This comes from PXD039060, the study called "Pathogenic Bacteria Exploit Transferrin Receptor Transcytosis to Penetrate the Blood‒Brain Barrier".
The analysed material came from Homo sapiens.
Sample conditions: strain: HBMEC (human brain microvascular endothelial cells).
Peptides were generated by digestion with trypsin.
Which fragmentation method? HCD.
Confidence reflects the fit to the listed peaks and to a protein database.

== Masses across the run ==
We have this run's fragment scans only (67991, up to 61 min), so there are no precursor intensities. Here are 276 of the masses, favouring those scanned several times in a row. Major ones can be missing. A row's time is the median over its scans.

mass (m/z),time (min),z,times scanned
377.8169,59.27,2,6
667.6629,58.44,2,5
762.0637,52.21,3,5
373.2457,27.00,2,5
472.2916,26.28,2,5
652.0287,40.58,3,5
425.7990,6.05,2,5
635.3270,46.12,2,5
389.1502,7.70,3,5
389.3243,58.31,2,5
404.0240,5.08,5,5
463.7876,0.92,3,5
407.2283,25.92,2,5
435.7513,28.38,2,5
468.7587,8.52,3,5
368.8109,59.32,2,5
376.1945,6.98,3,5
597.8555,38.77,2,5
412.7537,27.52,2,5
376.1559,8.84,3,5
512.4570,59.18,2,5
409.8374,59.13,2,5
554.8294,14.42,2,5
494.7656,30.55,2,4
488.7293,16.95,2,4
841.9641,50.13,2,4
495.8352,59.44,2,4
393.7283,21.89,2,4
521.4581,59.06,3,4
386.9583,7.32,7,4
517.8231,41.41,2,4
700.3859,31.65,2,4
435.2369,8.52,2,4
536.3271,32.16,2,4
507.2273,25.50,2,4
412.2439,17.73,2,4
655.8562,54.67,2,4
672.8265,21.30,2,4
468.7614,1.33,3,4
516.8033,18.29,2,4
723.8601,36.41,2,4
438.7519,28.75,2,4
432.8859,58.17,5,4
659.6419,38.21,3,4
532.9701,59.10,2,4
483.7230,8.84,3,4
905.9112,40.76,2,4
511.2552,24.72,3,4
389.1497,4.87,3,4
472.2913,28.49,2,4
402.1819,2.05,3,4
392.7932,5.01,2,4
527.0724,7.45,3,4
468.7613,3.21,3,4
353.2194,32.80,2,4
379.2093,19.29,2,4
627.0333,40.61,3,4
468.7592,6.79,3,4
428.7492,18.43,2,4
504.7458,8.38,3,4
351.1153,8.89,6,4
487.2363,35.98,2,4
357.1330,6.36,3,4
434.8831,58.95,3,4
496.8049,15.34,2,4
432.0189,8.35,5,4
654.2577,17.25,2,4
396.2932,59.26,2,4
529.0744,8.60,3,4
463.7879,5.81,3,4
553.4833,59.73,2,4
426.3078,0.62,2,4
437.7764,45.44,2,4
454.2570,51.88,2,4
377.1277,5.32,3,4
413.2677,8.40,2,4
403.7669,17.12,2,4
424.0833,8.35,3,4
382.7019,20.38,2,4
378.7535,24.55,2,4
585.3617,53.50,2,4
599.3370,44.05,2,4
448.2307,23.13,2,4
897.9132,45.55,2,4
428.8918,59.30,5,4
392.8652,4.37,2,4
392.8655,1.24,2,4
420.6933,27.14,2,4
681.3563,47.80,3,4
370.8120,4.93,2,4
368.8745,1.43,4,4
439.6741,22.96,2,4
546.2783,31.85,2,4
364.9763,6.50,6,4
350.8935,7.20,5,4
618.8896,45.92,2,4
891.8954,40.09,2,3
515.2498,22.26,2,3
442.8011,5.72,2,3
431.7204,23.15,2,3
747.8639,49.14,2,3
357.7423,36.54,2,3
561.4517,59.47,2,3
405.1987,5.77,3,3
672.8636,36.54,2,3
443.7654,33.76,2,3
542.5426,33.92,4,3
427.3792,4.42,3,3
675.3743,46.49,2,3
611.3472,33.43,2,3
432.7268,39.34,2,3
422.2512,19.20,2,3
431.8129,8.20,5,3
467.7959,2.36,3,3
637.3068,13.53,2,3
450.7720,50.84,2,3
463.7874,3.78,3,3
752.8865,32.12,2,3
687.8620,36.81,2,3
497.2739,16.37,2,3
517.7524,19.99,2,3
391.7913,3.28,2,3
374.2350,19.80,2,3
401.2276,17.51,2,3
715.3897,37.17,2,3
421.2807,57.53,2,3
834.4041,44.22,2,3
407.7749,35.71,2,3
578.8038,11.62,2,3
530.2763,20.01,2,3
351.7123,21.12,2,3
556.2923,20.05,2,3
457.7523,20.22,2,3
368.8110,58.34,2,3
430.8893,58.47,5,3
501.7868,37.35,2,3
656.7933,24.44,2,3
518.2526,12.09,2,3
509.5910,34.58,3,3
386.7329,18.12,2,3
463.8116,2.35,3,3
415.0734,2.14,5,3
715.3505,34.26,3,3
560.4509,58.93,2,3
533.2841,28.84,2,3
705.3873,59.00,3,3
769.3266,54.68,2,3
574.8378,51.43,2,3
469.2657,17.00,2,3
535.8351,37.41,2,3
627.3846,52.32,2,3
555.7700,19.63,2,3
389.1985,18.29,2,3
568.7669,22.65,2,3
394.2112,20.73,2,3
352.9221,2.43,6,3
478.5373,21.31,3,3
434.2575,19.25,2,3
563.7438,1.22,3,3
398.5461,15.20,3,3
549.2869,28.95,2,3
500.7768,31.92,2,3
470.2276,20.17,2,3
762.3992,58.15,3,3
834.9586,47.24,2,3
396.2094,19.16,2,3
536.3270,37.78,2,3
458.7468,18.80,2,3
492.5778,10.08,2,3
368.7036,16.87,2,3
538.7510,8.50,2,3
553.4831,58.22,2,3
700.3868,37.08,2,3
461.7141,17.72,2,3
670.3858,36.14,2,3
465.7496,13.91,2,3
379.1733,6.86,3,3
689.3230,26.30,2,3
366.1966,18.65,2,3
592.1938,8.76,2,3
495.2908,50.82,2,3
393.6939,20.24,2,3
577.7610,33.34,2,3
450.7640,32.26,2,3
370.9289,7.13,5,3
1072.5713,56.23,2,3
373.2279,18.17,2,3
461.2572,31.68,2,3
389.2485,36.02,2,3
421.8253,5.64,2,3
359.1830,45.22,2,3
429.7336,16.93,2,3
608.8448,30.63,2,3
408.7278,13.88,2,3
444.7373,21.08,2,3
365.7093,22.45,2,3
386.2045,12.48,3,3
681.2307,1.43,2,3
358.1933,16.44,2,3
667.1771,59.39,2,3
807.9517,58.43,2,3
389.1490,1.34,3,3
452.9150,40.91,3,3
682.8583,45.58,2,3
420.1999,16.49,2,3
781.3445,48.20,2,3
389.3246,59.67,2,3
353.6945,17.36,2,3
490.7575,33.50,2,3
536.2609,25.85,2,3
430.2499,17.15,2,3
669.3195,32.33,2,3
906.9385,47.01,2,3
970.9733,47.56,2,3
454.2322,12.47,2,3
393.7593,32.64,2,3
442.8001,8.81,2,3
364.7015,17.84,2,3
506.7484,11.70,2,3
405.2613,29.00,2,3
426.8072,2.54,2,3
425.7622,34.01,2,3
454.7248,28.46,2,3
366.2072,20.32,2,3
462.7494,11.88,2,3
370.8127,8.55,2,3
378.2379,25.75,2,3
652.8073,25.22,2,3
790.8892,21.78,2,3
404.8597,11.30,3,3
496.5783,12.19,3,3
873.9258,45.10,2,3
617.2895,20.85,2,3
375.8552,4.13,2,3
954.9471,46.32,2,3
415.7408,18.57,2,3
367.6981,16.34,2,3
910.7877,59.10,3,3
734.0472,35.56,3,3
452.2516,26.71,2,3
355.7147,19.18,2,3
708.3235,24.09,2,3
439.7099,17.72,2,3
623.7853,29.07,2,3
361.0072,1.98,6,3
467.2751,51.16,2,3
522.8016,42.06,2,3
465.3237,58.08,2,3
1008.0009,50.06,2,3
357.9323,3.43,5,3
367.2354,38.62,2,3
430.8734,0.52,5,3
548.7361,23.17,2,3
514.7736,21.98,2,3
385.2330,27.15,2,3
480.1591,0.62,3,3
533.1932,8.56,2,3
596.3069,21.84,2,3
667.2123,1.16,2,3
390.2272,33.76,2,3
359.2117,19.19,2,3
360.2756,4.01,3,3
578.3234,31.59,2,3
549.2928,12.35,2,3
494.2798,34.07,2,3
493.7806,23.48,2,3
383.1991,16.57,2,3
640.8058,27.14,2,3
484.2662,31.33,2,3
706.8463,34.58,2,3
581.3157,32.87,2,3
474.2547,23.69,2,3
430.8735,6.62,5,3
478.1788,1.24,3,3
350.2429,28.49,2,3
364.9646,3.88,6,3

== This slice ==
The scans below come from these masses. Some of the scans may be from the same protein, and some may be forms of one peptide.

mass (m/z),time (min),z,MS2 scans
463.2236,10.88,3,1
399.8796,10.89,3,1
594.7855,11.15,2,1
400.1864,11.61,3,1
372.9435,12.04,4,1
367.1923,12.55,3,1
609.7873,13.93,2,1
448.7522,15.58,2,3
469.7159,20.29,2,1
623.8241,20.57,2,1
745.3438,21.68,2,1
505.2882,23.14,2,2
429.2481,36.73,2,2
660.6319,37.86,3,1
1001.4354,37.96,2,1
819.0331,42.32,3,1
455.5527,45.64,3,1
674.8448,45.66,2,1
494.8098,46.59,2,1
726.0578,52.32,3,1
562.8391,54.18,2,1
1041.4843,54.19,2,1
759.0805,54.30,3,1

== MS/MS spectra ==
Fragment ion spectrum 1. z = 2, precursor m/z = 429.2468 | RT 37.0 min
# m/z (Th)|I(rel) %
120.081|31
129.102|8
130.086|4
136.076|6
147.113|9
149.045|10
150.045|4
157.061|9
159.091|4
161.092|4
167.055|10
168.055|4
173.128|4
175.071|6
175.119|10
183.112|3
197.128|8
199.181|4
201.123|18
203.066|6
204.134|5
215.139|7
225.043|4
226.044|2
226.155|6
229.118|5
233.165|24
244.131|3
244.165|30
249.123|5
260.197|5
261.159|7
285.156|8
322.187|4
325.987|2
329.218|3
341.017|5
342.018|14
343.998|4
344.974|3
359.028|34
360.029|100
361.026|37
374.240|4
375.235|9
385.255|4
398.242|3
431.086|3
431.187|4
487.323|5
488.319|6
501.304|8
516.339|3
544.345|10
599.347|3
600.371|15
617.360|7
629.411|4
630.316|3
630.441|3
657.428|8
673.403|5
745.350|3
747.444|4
Best candidate: no peptide assigned

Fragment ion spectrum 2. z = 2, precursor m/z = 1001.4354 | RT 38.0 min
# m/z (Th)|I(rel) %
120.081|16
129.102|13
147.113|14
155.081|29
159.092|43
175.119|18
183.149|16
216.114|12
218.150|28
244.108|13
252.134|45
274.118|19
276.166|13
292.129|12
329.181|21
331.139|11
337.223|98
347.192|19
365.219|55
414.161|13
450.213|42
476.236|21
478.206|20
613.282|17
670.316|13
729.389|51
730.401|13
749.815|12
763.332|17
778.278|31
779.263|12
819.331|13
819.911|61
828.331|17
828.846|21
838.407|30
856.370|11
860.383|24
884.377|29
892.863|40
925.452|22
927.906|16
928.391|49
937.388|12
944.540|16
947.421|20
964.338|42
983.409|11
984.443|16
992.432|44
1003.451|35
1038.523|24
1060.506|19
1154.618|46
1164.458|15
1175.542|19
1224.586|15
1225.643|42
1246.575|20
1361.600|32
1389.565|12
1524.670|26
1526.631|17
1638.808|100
Best candidate: FSGWYDADLSPAGHEEAK, carrying a sodium ion in place of a proton (+21.982 Da) at an undetermined site (confidence 90%)
Source protein: Phosphoglycerate mutase 1 (PGAM1, P18669)
Peak labels: 928.391: b17^2, 992.432: prec-18^2, 159.092: imm(W), 450.213: a4, 964.338: b8, 892.863: b16^2, 1361.600: y13, 838.407: y8, 884.377: y16^2, 218.150: y2, 1524.670: y14, 1038.523: y10, 925.452: y9, 329.181: y3-18, 476.236: y4, 478.206: b4, 1246.575: y12, 274.118: b3-18, 1175.542: y11, 347.192: y3, 828.331: b15^2, 1526.631: b14, 613.282: y5, 927.906: y17^2, 120.081: imm(F), 1164.458: b10, 147.113: y1, 129.102: y1-18, 670.316: y6, 244.108: internal GW, 819.331: b15-18^2, 292.129: b3, 1389.565: b13, 216.114: internal GW-28, 331.139: internal SGW

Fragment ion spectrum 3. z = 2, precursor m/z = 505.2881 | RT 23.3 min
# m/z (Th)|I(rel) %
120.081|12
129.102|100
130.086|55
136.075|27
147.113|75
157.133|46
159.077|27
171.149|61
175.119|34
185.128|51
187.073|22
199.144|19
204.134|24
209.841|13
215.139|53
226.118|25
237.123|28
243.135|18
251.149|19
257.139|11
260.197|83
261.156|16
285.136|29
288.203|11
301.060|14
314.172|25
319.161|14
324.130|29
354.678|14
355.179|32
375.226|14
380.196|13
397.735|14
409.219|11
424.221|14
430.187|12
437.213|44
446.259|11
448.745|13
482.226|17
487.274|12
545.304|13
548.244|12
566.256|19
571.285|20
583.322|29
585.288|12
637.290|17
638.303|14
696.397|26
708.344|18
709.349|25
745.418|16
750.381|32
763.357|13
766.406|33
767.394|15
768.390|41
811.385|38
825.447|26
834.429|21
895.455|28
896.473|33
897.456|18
Best candidate: LAELHADLK (confidence 99%)
Source protein: Alpha-2-macroglobulin receptor-associated protein (LRPAP1, P30533)
Peak labels: 129.102: y1-18, 260.197: y2, 147.113: y1, 130.086: y1-17, 185.128: b2, 157.133: a2, 896.473: y8, 750.381: b7, 583.322: y5, 324.130: internal HAD, 696.397: y6, 825.447: y7, 314.172: b3, 375.226: y3, 448.745: y8^2, 380.196: internal ELH, 446.259: y4
Another precursor seems to contribute: DAIHFYNK (2+), giving 187.073: b2, 261.156: y2, 424.221: y3, 437.213: b4, 571.285: y4, 708.344: y5

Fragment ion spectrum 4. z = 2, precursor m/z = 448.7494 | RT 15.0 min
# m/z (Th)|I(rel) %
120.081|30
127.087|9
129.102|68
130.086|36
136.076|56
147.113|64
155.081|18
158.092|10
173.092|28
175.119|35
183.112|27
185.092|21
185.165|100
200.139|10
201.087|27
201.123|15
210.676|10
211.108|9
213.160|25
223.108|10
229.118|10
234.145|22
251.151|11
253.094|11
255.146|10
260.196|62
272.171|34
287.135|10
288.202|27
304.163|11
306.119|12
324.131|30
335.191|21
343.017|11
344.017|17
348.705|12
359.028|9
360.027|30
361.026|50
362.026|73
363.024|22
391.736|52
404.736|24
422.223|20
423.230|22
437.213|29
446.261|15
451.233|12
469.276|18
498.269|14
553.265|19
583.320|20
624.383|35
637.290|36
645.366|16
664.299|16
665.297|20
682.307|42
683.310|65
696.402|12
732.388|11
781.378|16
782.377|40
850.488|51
Against scan 3, the neutral mass is about 113.08 Da lighter. Shared peaks include that scan's y1, y2, y4, y5 and y6. Moved by the same mass: scan 3's b7 to 637.290 (b6 here).
Best candidate: AELHADLK (confidence 99%)
Source protein: Alpha-2-macroglobulin receptor-associated protein (LRPAP1, P30533)
Peak labels: 129.102: y1-18, 147.113: y1, 260.196: y2, 637.290: b6, 130.086: y1-17, 173.092: a2, 201.087: b2, 583.320: y5, 446.261: y4, 696.402: y6, 451.233: b4, 348.705: y6^2

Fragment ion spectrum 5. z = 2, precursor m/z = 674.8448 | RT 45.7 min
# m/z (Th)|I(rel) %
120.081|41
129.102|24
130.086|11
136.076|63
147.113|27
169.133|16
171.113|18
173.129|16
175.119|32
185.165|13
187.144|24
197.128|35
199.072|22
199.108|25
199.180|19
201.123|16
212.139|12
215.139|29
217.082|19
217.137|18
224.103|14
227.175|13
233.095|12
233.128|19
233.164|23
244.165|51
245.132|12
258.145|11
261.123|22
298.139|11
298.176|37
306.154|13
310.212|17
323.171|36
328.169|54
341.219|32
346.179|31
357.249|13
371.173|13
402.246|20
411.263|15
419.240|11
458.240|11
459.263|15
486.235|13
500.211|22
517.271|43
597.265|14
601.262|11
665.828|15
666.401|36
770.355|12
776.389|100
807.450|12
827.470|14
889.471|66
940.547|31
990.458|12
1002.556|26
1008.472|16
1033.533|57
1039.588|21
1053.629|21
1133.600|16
Best candidate: ESVPEFPLSPPK with a sodium ion in place of a proton (+21.982 Da); the site is not settled (confidence 40%) / something else (confidence 60%)
Source protein: Stathmin (STMN1, P16949), if the peptide is right
Peak labels: 1033.533: y9, 244.165: y2, 517.271: y9^2, 120.081: imm(F), 298.176: internal PLS, 341.219: y3, 147.113: y1, 129.102: y1-18, 199.072: b2-18, 217.082: b2, 1008.472: b9, 990.458: b9-18, 298.139: b3-18, 130.086: y1-17

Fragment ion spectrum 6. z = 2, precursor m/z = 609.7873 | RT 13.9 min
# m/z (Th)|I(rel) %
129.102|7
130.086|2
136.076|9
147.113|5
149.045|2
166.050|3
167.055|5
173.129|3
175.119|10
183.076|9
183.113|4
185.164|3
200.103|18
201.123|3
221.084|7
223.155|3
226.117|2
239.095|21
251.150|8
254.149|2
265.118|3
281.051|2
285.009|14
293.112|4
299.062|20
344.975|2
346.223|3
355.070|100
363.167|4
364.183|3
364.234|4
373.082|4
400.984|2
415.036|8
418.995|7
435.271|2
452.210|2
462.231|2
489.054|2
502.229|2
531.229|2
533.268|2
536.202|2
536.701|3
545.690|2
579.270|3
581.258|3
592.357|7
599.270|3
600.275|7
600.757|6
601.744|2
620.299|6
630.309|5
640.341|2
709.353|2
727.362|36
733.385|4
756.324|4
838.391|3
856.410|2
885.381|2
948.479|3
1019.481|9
Best candidate: AQYEPPQEEK (confidence 99%)
Source protein: c-Myc-binding protein (MYCBP, Q99417)
Peak labels: 727.362: y6, 200.103: b2, 183.076: b2-17, 136.076: imm(Y), 129.102: y1-18, 630.309: y5, 147.113: y1, 363.167: b3, 364.183: y6^2, 838.391: y7-18, 581.258: internal PPQEE, 130.086: y1-17, 856.410: y7, 709.353: y6-18

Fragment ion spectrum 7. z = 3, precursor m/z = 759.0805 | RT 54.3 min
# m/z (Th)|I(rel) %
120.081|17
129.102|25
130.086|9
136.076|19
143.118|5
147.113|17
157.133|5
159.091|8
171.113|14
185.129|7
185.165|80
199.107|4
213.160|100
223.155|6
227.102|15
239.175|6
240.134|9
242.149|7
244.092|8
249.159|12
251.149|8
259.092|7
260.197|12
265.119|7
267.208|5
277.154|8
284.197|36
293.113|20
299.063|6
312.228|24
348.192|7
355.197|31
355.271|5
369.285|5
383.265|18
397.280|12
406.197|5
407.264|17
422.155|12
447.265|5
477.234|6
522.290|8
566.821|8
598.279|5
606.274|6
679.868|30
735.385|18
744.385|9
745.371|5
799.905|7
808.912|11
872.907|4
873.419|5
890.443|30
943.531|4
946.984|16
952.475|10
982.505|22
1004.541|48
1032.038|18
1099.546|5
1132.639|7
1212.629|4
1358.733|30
Best candidate: VLVALYEEPEKPNSALDFLK (confidence 99%)
Source protein: c-Myc-binding protein (MYCBP, Q99417)
Peak labels: 213.160: b2, 185.165: a2, 1004.541: y9, 284.197: internal LVA, 355.197: internal PEK, 679.868: y12^2, 890.443: y15^2, 1358.733: y12, 129.102: y1-18, 312.228: b3, 982.505: y17^2, 293.113: internal YE, 136.076: imm(Y), 735.385: y13-18^2, 1032.038: y18^2, 383.265: b4, 147.113: y1, 407.264: y3, 120.081: imm(F), 946.984: y16^2, 227.102: internal EP, 171.113: internal VA, 422.155: internal YEE, 249.159: internal LY-28, 260.197: y2, 397.280: internal LVAL, 808.912: y14^2, 744.385: y13^2, 130.086: y1-17, 277.154: internal LY, 522.290: y4, 566.821: y10^2, 185.129: internal AL, 348.192: internal ALY, 1132.639: y10, 265.119: internal YE-28, 799.905: y14-18^2, 259.092: internal EE, 477.234: internal ALYE, 598.279: internal PNSALD, 406.197: internal LYE, 355.271: a4, 157.133: internal AL-28, 143.118: internal VA-28, 199.107: internal EP-28

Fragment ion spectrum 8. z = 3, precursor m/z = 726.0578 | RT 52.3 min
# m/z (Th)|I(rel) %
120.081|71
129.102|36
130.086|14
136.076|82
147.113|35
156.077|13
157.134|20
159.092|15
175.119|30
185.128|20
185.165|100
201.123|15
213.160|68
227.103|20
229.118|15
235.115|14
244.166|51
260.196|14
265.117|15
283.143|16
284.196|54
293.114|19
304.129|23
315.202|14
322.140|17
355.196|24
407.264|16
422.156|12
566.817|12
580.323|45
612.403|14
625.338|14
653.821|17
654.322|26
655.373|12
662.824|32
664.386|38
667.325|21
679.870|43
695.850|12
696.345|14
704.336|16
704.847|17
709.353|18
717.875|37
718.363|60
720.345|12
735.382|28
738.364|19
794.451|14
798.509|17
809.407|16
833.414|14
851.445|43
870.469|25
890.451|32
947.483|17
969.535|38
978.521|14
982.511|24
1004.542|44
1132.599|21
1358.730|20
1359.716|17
Relative to scan 7, this peptide measures about 99.07 Da lighter. The peaks in common include that scan's y2, y3, y9, y10^2, y12, y12^2, y15^2 and y17^2. Shifted by that mass: scan 7's b3 to 213.160 (b2 here), b4 to 284.196 (b3 here).
Best candidate: LVALYEEPEKPNSALDFLK (confidence 99%)
Source protein: c-Myc-binding protein (MYCBP, Q99417)
Peak labels: 185.165: a2, 136.076: imm(Y), 120.081: imm(F), 213.160: b2, 284.196: b3, 1004.542: y9, 679.870: y12^2, 129.102: y1-18, 147.113: y1, 890.451: y15^2, 735.382: y13-18^2, 982.511: y17^2, 355.196: internal PEK, 1358.730: y12, 407.264: y3, 130.086: y1-17, 260.196: y2, 566.817: y10^2, 422.156: internal YEE

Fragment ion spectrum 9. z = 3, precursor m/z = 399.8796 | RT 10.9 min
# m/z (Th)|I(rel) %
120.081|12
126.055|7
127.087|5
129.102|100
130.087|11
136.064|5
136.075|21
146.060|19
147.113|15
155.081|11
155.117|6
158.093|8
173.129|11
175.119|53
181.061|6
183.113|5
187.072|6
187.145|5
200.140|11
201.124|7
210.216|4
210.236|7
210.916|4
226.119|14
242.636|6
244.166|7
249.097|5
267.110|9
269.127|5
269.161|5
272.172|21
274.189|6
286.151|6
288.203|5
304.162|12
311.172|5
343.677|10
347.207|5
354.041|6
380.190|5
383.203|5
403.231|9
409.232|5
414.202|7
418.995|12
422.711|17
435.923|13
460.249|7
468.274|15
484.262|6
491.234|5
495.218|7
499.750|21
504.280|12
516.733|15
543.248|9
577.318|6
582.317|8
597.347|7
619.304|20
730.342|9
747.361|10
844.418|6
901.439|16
Best candidate: AKPGPQDTVER (confidence 98%)
Source protein: Ribosome biogenesis protein NOP53 (NOP53, Q9NZM5)
Peak labels: 175.119: y1, 499.750: y9^2, 619.304: y5, 422.711: y7^2, 901.439: y8, 504.280: y4, 304.162: y2, 200.140: b2, 747.361: y6, 730.342: y6-17, 403.231: y3, 158.093: y1-17, 495.218: internal PGPQD, 414.202: y7-17^2, 844.418: y7, 286.151: y2-18, 183.113: b2-17, 380.190: internal PGPQ, 491.234: y9-17^2

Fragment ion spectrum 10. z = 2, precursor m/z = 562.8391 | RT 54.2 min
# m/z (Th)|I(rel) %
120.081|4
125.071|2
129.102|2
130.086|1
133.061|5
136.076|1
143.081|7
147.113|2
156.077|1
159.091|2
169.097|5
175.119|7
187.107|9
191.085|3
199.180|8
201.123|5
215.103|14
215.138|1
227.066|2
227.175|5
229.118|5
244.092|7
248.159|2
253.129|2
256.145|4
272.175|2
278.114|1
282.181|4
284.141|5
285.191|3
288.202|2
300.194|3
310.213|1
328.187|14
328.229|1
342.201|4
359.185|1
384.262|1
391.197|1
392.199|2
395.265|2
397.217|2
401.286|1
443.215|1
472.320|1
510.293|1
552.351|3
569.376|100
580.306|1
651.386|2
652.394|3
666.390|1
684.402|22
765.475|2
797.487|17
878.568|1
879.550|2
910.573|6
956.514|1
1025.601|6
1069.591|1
Best candidate: VDILDPALLR (confidence 99%)
Source protein: 26S proteasome regulatory subunit 6A (PSMC3, P17980)
Peak labels: 569.376: y5, 684.402: y6, 797.487: y7, 328.187: b3, 215.103: b2, 187.107: a2, 199.180: internal IL-28, 175.119: y1, 910.573: y8, 1025.601: y9, 169.097: internal PA, 229.118: internal DI, 201.123: internal DI-28, 227.175: internal IL, 282.181: internal PAL, 342.201: internal DIL, 552.351: y5-17, 285.191: y5^2, 300.194: a3, 395.265: internal PALL, 288.202: y2, 472.320: y4, 666.390: y6-18, 401.286: y3, 384.262: y3-17

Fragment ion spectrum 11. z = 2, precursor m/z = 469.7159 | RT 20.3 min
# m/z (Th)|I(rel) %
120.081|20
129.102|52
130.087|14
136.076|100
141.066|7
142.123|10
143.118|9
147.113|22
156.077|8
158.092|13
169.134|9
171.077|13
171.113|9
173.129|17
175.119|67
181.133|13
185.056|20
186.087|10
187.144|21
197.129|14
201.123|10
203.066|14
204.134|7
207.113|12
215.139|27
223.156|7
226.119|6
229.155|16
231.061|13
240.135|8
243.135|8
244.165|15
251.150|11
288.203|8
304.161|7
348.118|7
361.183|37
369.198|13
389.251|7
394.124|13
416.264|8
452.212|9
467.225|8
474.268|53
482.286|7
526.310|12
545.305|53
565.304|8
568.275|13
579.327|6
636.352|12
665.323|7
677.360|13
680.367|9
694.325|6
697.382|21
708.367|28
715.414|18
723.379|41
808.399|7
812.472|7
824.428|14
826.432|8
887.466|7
Best candidate: DDYALGER (confidence 99%)
Source protein: E3 ubiquitin-protein ligase RNF126 (RNF126, Q9BV68)
Peak labels: 136.076: imm(Y), 175.119: y1, 474.268: y4, 545.305: y5, 361.183: y3, 708.367: y6, 203.066: a2, 231.061: b2, 394.124: b3, 158.092: y1-17, 304.161: y2

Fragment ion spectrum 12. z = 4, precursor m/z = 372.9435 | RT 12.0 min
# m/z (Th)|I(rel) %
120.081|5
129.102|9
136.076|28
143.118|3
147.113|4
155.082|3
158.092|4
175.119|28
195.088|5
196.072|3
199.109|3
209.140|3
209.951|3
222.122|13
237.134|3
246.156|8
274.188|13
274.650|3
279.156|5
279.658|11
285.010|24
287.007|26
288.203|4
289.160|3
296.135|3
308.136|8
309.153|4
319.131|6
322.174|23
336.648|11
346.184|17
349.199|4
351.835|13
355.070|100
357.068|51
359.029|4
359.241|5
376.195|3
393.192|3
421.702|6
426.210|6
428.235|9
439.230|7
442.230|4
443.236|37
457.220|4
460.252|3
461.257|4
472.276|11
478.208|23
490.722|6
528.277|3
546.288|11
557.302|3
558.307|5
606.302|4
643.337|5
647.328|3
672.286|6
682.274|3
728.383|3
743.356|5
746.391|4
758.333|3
Best candidate: TGHTIHVHYPGNR (confidence 99%)
Source protein: E3 ubiquitin-protein ligase HUWE1 (HUWE1, Q7Z6Z7)
Peak labels: 443.236: y4, 175.119: y1, 136.076: imm(Y), 346.184: y3, 222.122: y4^2, 426.210: y4-17, 743.356: y6, 606.302: y5, 158.092: y1-17, 442.230: b8^2, 746.391: b7, 296.135: b3, 647.328: b6, 728.383: b7-18, 289.160: y2

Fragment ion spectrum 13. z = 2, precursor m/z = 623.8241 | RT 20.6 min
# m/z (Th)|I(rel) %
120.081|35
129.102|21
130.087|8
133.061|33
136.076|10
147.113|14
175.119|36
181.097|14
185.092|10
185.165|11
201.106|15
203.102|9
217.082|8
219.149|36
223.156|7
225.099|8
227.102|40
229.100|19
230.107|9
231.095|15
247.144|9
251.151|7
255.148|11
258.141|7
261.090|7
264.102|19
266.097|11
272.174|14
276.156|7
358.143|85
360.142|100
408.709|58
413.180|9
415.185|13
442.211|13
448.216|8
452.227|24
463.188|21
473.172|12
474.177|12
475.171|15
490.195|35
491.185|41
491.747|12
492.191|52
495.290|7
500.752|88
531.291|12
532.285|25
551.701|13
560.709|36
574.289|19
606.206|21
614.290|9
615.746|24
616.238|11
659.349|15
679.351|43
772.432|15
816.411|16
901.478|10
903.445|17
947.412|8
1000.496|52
Best candidate: VFPSHFTQQR (confidence 99%)
Source protein: E3 ubiquitin-protein ligase HUWE1 (HUWE1, Q7Z6Z7)
Peak labels: 500.752: y8^2, 408.709: b7^2, 1000.496: y8, 679.351: y5, 175.119: y1, 219.149: a2, 120.081: imm(F), 532.285: y4, 452.227: y7^2, 574.289: y9^2, 903.445: y7, 816.411: b7, 491.747: y8-18^2, 247.144: b2

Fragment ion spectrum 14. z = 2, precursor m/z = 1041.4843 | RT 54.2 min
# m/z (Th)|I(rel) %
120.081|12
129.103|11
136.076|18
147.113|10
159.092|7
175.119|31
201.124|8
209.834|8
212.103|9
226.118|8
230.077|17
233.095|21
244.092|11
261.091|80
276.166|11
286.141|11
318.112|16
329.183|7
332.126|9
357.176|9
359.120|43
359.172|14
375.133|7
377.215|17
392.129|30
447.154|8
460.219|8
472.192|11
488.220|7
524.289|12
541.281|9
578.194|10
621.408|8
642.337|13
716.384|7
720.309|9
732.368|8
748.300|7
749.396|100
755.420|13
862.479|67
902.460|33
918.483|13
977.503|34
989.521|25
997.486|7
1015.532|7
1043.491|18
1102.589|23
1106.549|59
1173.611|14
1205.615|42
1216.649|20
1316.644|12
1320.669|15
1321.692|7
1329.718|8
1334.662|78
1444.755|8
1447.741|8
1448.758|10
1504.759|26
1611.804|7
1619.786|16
Best candidate: MEMADGIEVEDLPQFTTR (confidence 99%)
Source protein: CDKN2AIP N-terminal-like protein (CDKN2AIPNL, Q96HQ2)
Peak labels: 749.396: y6, 261.091: b2, 1334.662: y11, 862.479: y7, 1106.549: y9, 1205.615: y10, 977.503: y8, 175.119: y1, 392.129: b3, 1504.759: y13, 233.095: a2, 377.215: y3, 318.112: internal MAD, 1619.786: y14, 120.081: imm(F), 1316.644: y11-18, 524.289: y4, 286.141: internal DGI, 244.092: internal ADG, 276.166: y2, 578.194: b5, 720.309: a7, 332.126: internal EMA, 357.176: internal ADGI, 732.368: y6-17, 226.118: internal PQ, 447.154: internal EMAD, 1447.741: y12, 748.300: b7, 375.133: internal MADG

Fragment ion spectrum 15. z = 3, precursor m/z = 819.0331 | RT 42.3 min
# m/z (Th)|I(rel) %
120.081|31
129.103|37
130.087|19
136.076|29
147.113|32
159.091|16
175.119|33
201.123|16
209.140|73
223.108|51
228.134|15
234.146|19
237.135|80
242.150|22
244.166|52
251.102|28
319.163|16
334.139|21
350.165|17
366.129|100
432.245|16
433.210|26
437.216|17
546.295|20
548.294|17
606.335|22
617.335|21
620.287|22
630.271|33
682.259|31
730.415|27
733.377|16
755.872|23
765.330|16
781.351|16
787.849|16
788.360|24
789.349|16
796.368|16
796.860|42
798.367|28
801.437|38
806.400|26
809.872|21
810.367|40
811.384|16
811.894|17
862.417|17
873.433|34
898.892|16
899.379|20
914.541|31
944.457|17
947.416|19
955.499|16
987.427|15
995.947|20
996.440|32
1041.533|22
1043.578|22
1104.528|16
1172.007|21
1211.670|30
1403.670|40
Best candidate: SYDVPPPPMEPDHPFYSNISK plus a potassium ion in place of a proton (+37.956 Da), site not determined (confidence 40%) / something else (confidence 60%)
Source protein: Phosphoglycerate mutase 1 (PGAM1, P18669) (or a close relative), if the peptide is right
Peak labels: 366.129: b3, 223.108: a2, 129.103: y1-18, 147.113: y1, 996.440: y17^2+i, 120.081: imm(F), 136.076: imm(Y), 251.102: b2, 995.947: y17^2, 130.087: y1-17, 234.146: y2, 947.416: y16^2, 898.892: y15^2, 955.499: y8, 987.427: y17-17^2

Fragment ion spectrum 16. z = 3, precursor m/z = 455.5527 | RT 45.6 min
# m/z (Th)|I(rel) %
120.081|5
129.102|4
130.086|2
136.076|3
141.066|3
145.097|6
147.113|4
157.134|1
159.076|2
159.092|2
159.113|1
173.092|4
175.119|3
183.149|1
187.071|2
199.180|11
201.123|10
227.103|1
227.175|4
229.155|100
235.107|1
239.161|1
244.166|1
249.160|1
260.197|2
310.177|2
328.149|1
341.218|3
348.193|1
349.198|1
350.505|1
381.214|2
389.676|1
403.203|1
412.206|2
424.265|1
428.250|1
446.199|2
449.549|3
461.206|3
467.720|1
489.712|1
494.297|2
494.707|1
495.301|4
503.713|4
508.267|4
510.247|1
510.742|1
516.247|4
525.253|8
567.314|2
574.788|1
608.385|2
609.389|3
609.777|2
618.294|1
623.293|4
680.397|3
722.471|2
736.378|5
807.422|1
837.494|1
Best candidate: ESVPEFPLSPPK and a calcium ion in place of two protons (+37.947 Da), position not fixed by the fragments (confidence 40%) / something else (confidence 60%)
Source protein: Stathmin (STMN1, P16949), if the peptide is right
Peak labels: 525.253: y9^2, 120.081: imm(F), 129.102: y1-18, 516.247: y9-18^2, 147.113: y1, 449.549: prec-18^3, 341.218: y3, 130.086: y1-17, 467.720: y8-18^2, 428.250: y4, 244.166: y2, 350.505: y9^3, 574.788: y10^2

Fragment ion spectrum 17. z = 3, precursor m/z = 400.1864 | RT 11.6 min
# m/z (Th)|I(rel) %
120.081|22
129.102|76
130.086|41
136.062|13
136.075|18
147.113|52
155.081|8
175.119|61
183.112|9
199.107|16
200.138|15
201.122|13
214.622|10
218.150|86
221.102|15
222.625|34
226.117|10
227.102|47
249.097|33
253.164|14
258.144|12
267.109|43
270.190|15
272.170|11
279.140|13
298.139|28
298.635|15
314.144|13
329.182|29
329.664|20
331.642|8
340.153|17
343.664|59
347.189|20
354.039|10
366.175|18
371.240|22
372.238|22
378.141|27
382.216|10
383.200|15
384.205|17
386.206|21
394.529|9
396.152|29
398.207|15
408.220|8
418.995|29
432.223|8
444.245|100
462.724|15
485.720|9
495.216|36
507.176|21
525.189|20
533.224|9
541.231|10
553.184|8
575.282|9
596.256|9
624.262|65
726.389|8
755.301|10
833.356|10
Best candidate: VEHEEMPEAK (confidence 99%)
Source protein: Protein Njmu-R1 (C17orf75, Q9HAS0)
Peak labels: 444.245: y4, 218.150: y2, 129.102: y1-18, 624.262: b5, 343.664: y6-18^2, 147.113: y1, 227.102: internal PE, 267.109: internal EH, 130.086: y1-17, 495.216: b4, 222.625: y4^2, 249.097: internal EH-18, 396.152: internal EHE, 329.182: y3-18, 298.139: internal PEA, 378.141: internal EHE-18, 347.189: y3, 525.189: internal EHEE, 366.175: b3, 199.107: internal PE-28, 200.138: y2-18, 279.140: y5-18^2, 201.122: a2, 755.301: b6, 833.356: y7, 541.231: y9-18^2, 575.282: y5, 485.720: y8^2

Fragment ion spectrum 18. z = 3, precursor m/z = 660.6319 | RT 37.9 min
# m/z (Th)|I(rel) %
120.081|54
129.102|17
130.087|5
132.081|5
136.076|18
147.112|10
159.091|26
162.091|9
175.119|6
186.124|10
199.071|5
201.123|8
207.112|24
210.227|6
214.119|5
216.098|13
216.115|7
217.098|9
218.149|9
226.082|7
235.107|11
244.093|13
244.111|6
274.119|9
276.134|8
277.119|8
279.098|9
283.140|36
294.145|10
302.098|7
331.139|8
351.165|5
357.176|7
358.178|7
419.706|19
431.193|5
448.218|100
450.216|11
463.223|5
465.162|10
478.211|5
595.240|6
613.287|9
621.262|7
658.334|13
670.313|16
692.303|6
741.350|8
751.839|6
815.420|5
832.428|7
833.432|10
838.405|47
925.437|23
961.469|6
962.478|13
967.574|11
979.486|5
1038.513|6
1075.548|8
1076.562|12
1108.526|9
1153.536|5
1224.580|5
Against scan 2, this peptide measures about 21.98 Da lighter. Recurring here: scan 2's b4, y1, y2, y5, y6, y8, y9 and y10. Shifted by that mass: scan 2's y11 to 1153.536, y12 to 1224.580.
Best candidate: FSGWYDADLSPAGHEEAK (confidence 99%)
Source protein: Phosphoglycerate mutase 1 (PGAM1, P18669)
Peak labels: 120.081: imm(F), 838.405: y8, 159.091: imm(W), 207.112: a2, 925.437: y9, 419.706: y8^2, 136.076: imm(Y), 129.102: y1-18, 670.313: y6, 235.107: b2, 465.162: internal YDAD, 147.112: y1, 217.098: b2-18, 274.119: b3-18, 613.287: y5, 218.149: y2, 279.098: internal YD, 331.139: internal SGW, 201.123: y2-17, 741.350: y7, 302.098: internal DAD, 621.262: internal PAGHEE, 751.839: y14^2, 1038.513: y10, 1153.536: y11, 463.223: y9^2, 130.087: y1-17, 478.211: b4, 1224.580: y12

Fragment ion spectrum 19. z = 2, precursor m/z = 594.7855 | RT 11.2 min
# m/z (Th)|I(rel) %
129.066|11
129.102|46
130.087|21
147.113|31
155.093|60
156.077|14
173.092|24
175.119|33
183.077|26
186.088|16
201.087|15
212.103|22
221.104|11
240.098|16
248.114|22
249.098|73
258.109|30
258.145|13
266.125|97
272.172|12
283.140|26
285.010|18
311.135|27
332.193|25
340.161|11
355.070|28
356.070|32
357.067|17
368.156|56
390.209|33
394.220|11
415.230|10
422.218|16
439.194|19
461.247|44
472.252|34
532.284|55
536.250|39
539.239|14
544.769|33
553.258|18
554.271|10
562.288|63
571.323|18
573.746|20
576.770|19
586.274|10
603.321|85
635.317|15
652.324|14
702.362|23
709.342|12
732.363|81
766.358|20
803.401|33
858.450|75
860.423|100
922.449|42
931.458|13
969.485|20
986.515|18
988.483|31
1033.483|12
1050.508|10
Best candidate: EAGAGFPPAESR (confidence 50%) / EAAGGFPPAESR (confidence 25%) / something else (confidence 25%)
Peak labels for the leading candidate: 860.423: y8, 368.156: b5-18, 175.119: y1, 803.401: y7, 988.483: y10, 258.109: b3, 311.135: b4-18, 183.077: b2-18, 173.092: a2, 186.088: internal GAG, 240.098: b3-18, 201.087: b2, 931.458: y9, 586.274: prec-17^2

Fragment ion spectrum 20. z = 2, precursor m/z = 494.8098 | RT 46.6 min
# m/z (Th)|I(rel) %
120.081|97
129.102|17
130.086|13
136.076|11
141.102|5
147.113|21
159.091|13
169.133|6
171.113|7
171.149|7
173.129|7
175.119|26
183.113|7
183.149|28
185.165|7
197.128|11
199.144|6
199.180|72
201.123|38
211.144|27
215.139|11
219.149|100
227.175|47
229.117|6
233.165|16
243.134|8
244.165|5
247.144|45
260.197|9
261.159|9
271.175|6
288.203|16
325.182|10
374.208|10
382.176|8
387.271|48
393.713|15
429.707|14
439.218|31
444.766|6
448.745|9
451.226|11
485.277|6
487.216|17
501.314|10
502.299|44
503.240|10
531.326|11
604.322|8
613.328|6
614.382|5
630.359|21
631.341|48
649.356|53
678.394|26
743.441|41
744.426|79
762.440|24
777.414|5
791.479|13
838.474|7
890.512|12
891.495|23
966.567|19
Best candidate: LIIPIYEK (confidence 95%)
Source protein: Dedicator of cytokinesis protein 9 (DOCK9, Q9BZ29)
Peak labels: 744.426: y6-18, 199.180: a2, 649.356: y5, 631.341: y5-18, 227.175: b2, 439.218: y3, 762.440: y6, 147.113: y1, 129.102: y1-18, 130.086: y1-17, 136.076: imm(Y), 374.208: internal PIY, 325.182: y5^2

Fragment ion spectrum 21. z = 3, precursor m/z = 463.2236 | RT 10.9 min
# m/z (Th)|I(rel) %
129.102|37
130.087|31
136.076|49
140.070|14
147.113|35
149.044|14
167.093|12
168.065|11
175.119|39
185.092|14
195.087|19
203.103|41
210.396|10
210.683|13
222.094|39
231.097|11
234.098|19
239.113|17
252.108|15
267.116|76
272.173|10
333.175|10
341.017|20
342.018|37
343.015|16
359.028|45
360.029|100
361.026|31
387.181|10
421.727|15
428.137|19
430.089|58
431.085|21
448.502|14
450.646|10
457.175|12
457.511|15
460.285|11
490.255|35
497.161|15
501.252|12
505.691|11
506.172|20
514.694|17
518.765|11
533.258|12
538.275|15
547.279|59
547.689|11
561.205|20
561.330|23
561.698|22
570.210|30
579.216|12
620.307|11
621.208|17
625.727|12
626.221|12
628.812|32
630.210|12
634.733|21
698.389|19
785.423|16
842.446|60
Best candidate: MYGGHGSHVTSVR (confidence 99%)
Source protein: Echinoderm microtubule-associated protein-like 3 (EML3, Q32P44)
Peak labels: 267.116: a2, 842.446: y8, 547.279: y11^2, 136.076: imm(Y), 175.119: y1, 490.255: y9^2, 628.812: y12^2, 561.330: y5, 698.389: y6, 785.423: y7, 252.108: internal GGH, 538.275: y11-18^2, 421.727: y8^2, 620.307: y12-17^2, 518.765: y10^2

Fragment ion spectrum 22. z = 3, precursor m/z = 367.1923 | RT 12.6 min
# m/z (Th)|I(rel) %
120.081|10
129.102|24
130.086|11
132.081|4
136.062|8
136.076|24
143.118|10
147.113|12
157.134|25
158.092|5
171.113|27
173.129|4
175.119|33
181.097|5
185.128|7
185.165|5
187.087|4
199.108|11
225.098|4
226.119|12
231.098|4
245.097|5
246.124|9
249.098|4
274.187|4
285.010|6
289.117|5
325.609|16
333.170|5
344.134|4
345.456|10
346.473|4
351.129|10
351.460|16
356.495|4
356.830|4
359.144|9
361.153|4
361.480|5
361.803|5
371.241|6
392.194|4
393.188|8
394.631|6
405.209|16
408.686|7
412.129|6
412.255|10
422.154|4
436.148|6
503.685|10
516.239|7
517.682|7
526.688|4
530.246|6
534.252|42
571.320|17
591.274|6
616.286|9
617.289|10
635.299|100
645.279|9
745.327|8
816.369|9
Best candidate: ALVAESHNMK (confidence 99%)
Source protein: RNA polymerase-associated protein RTF1 homolog (RTF1, Q92541)
Peak labels: 157.134: a2, 129.102: y1-18, 147.113: y1, 130.086: y1-17, 616.286: y5, 816.369: y7, 745.327: y6, 408.686: y7^2, 185.128: b2, 392.194: y3

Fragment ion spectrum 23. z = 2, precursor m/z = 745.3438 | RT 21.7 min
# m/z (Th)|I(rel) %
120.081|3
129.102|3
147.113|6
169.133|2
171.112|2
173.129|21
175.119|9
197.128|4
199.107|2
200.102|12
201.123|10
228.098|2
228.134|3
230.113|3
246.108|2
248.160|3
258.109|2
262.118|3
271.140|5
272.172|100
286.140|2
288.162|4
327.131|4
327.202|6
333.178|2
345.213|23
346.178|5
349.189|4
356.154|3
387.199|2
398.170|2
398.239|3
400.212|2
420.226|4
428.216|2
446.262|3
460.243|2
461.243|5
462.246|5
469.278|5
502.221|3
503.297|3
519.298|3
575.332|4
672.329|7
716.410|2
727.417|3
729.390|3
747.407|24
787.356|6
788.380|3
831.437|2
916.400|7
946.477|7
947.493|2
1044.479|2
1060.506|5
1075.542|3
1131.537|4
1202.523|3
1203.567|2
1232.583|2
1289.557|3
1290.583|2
Best candidate: SLSGTQEDGLDDPR (confidence 99%)
Source protein: Alpha-2-macroglobulin receptor-associated protein (LRPAP1, P30533)
Peak labels: 272.172: y2, 173.129: a2, 201.123: b2, 175.119: y1, 672.329: y6, 916.400: y8, 787.356: y7, 1202.523: y11, 1289.557: y12, 502.221: y4, 230.113: internal TQ, 228.098: internal SGT-18, 171.112: internal GL, 428.216: b5-18, 387.199: y3, 286.140: internal DGL, 246.108: internal SGT, 258.109: internal QE

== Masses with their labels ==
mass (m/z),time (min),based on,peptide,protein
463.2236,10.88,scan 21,MYGGHGSHVTSVR,EML3
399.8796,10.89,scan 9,AKPGPQDTVER,NOP53
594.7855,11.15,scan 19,EAGAGFPPAESR (only a guess),-
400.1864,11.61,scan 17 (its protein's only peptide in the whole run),VEHEEMPEAK,C17orf75 (rests on one peptide)
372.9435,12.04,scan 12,TGHTIHVHYPGNR,HUWE1
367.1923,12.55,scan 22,ALVAESHNMK,RTF1
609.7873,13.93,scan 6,AQYEPPQEEK,MYCBP
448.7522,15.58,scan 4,AELHADLK,LRPAP1
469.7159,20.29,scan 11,DDYALGER,RNF126
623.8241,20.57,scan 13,VFPSHFTQQR,HUWE1
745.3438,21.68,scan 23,SLSGTQEDGLDDPR,LRPAP1
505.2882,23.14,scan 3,LAELHADLK,LRPAP1
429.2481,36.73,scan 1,unlabelled,-
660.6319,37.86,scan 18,FSGWYDADLSPAGHEEAK,PGAM1
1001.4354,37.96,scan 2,FSGWYDADLSPAGHEEAK with a sodium ion in place of a proton (+21.982 Da) (unlocalised),PGAM1
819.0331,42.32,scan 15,SYDVPPPPMEPDHPFYSNISK with a potassium ion in place of a proton (+37.956 Da); the site is not settled (only a guess),"PGAM1 (or a close relative), if the peptide is right"
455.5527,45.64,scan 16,ESVPEFPLSPPK with a calcium ion in place of two protons (+37.947 Da); the site is not settled (only a guess),"STMN1, if the peptide is right"
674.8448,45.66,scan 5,ESVPEFPLSPPK with a sodium ion in place of a proton (+21.982 Da); the site is not settled (only a guess),"STMN1, if the peptide is right"
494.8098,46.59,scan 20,LIIPIYEK,DOCK9
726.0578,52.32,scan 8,LVALYEEPEKPNSALDFLK,MYCBP
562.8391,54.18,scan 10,VDILDPALLR,PSMC3
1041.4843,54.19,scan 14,MEMADGIEVEDLPQFTTR,CDKN2AIPNL
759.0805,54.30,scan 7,VLVALYEEPEKPNSALDFLK,MYCBP

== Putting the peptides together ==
- Scans 3, 4 and 23: 3 peptides of Alpha-2-macroglobulin receptor-associated protein (LRPAP1, P30533). These scans cover residues 76-84 and 137-150 of its 357 residues.
- Scans 6, 7 and 8: 3 peptides of c-Myc-binding protein (MYCBP, Q99417). These scans cover residues 30-49 and 91-100 of its 103 residues.
- Scans 12 and 13: 2 peptides of E3 ubiquitin-protein ligase HUWE1 (HUWE1, Q7Z6Z7). These scans cover residues 2557-2569 and 3346-3355 of its 4374 residues.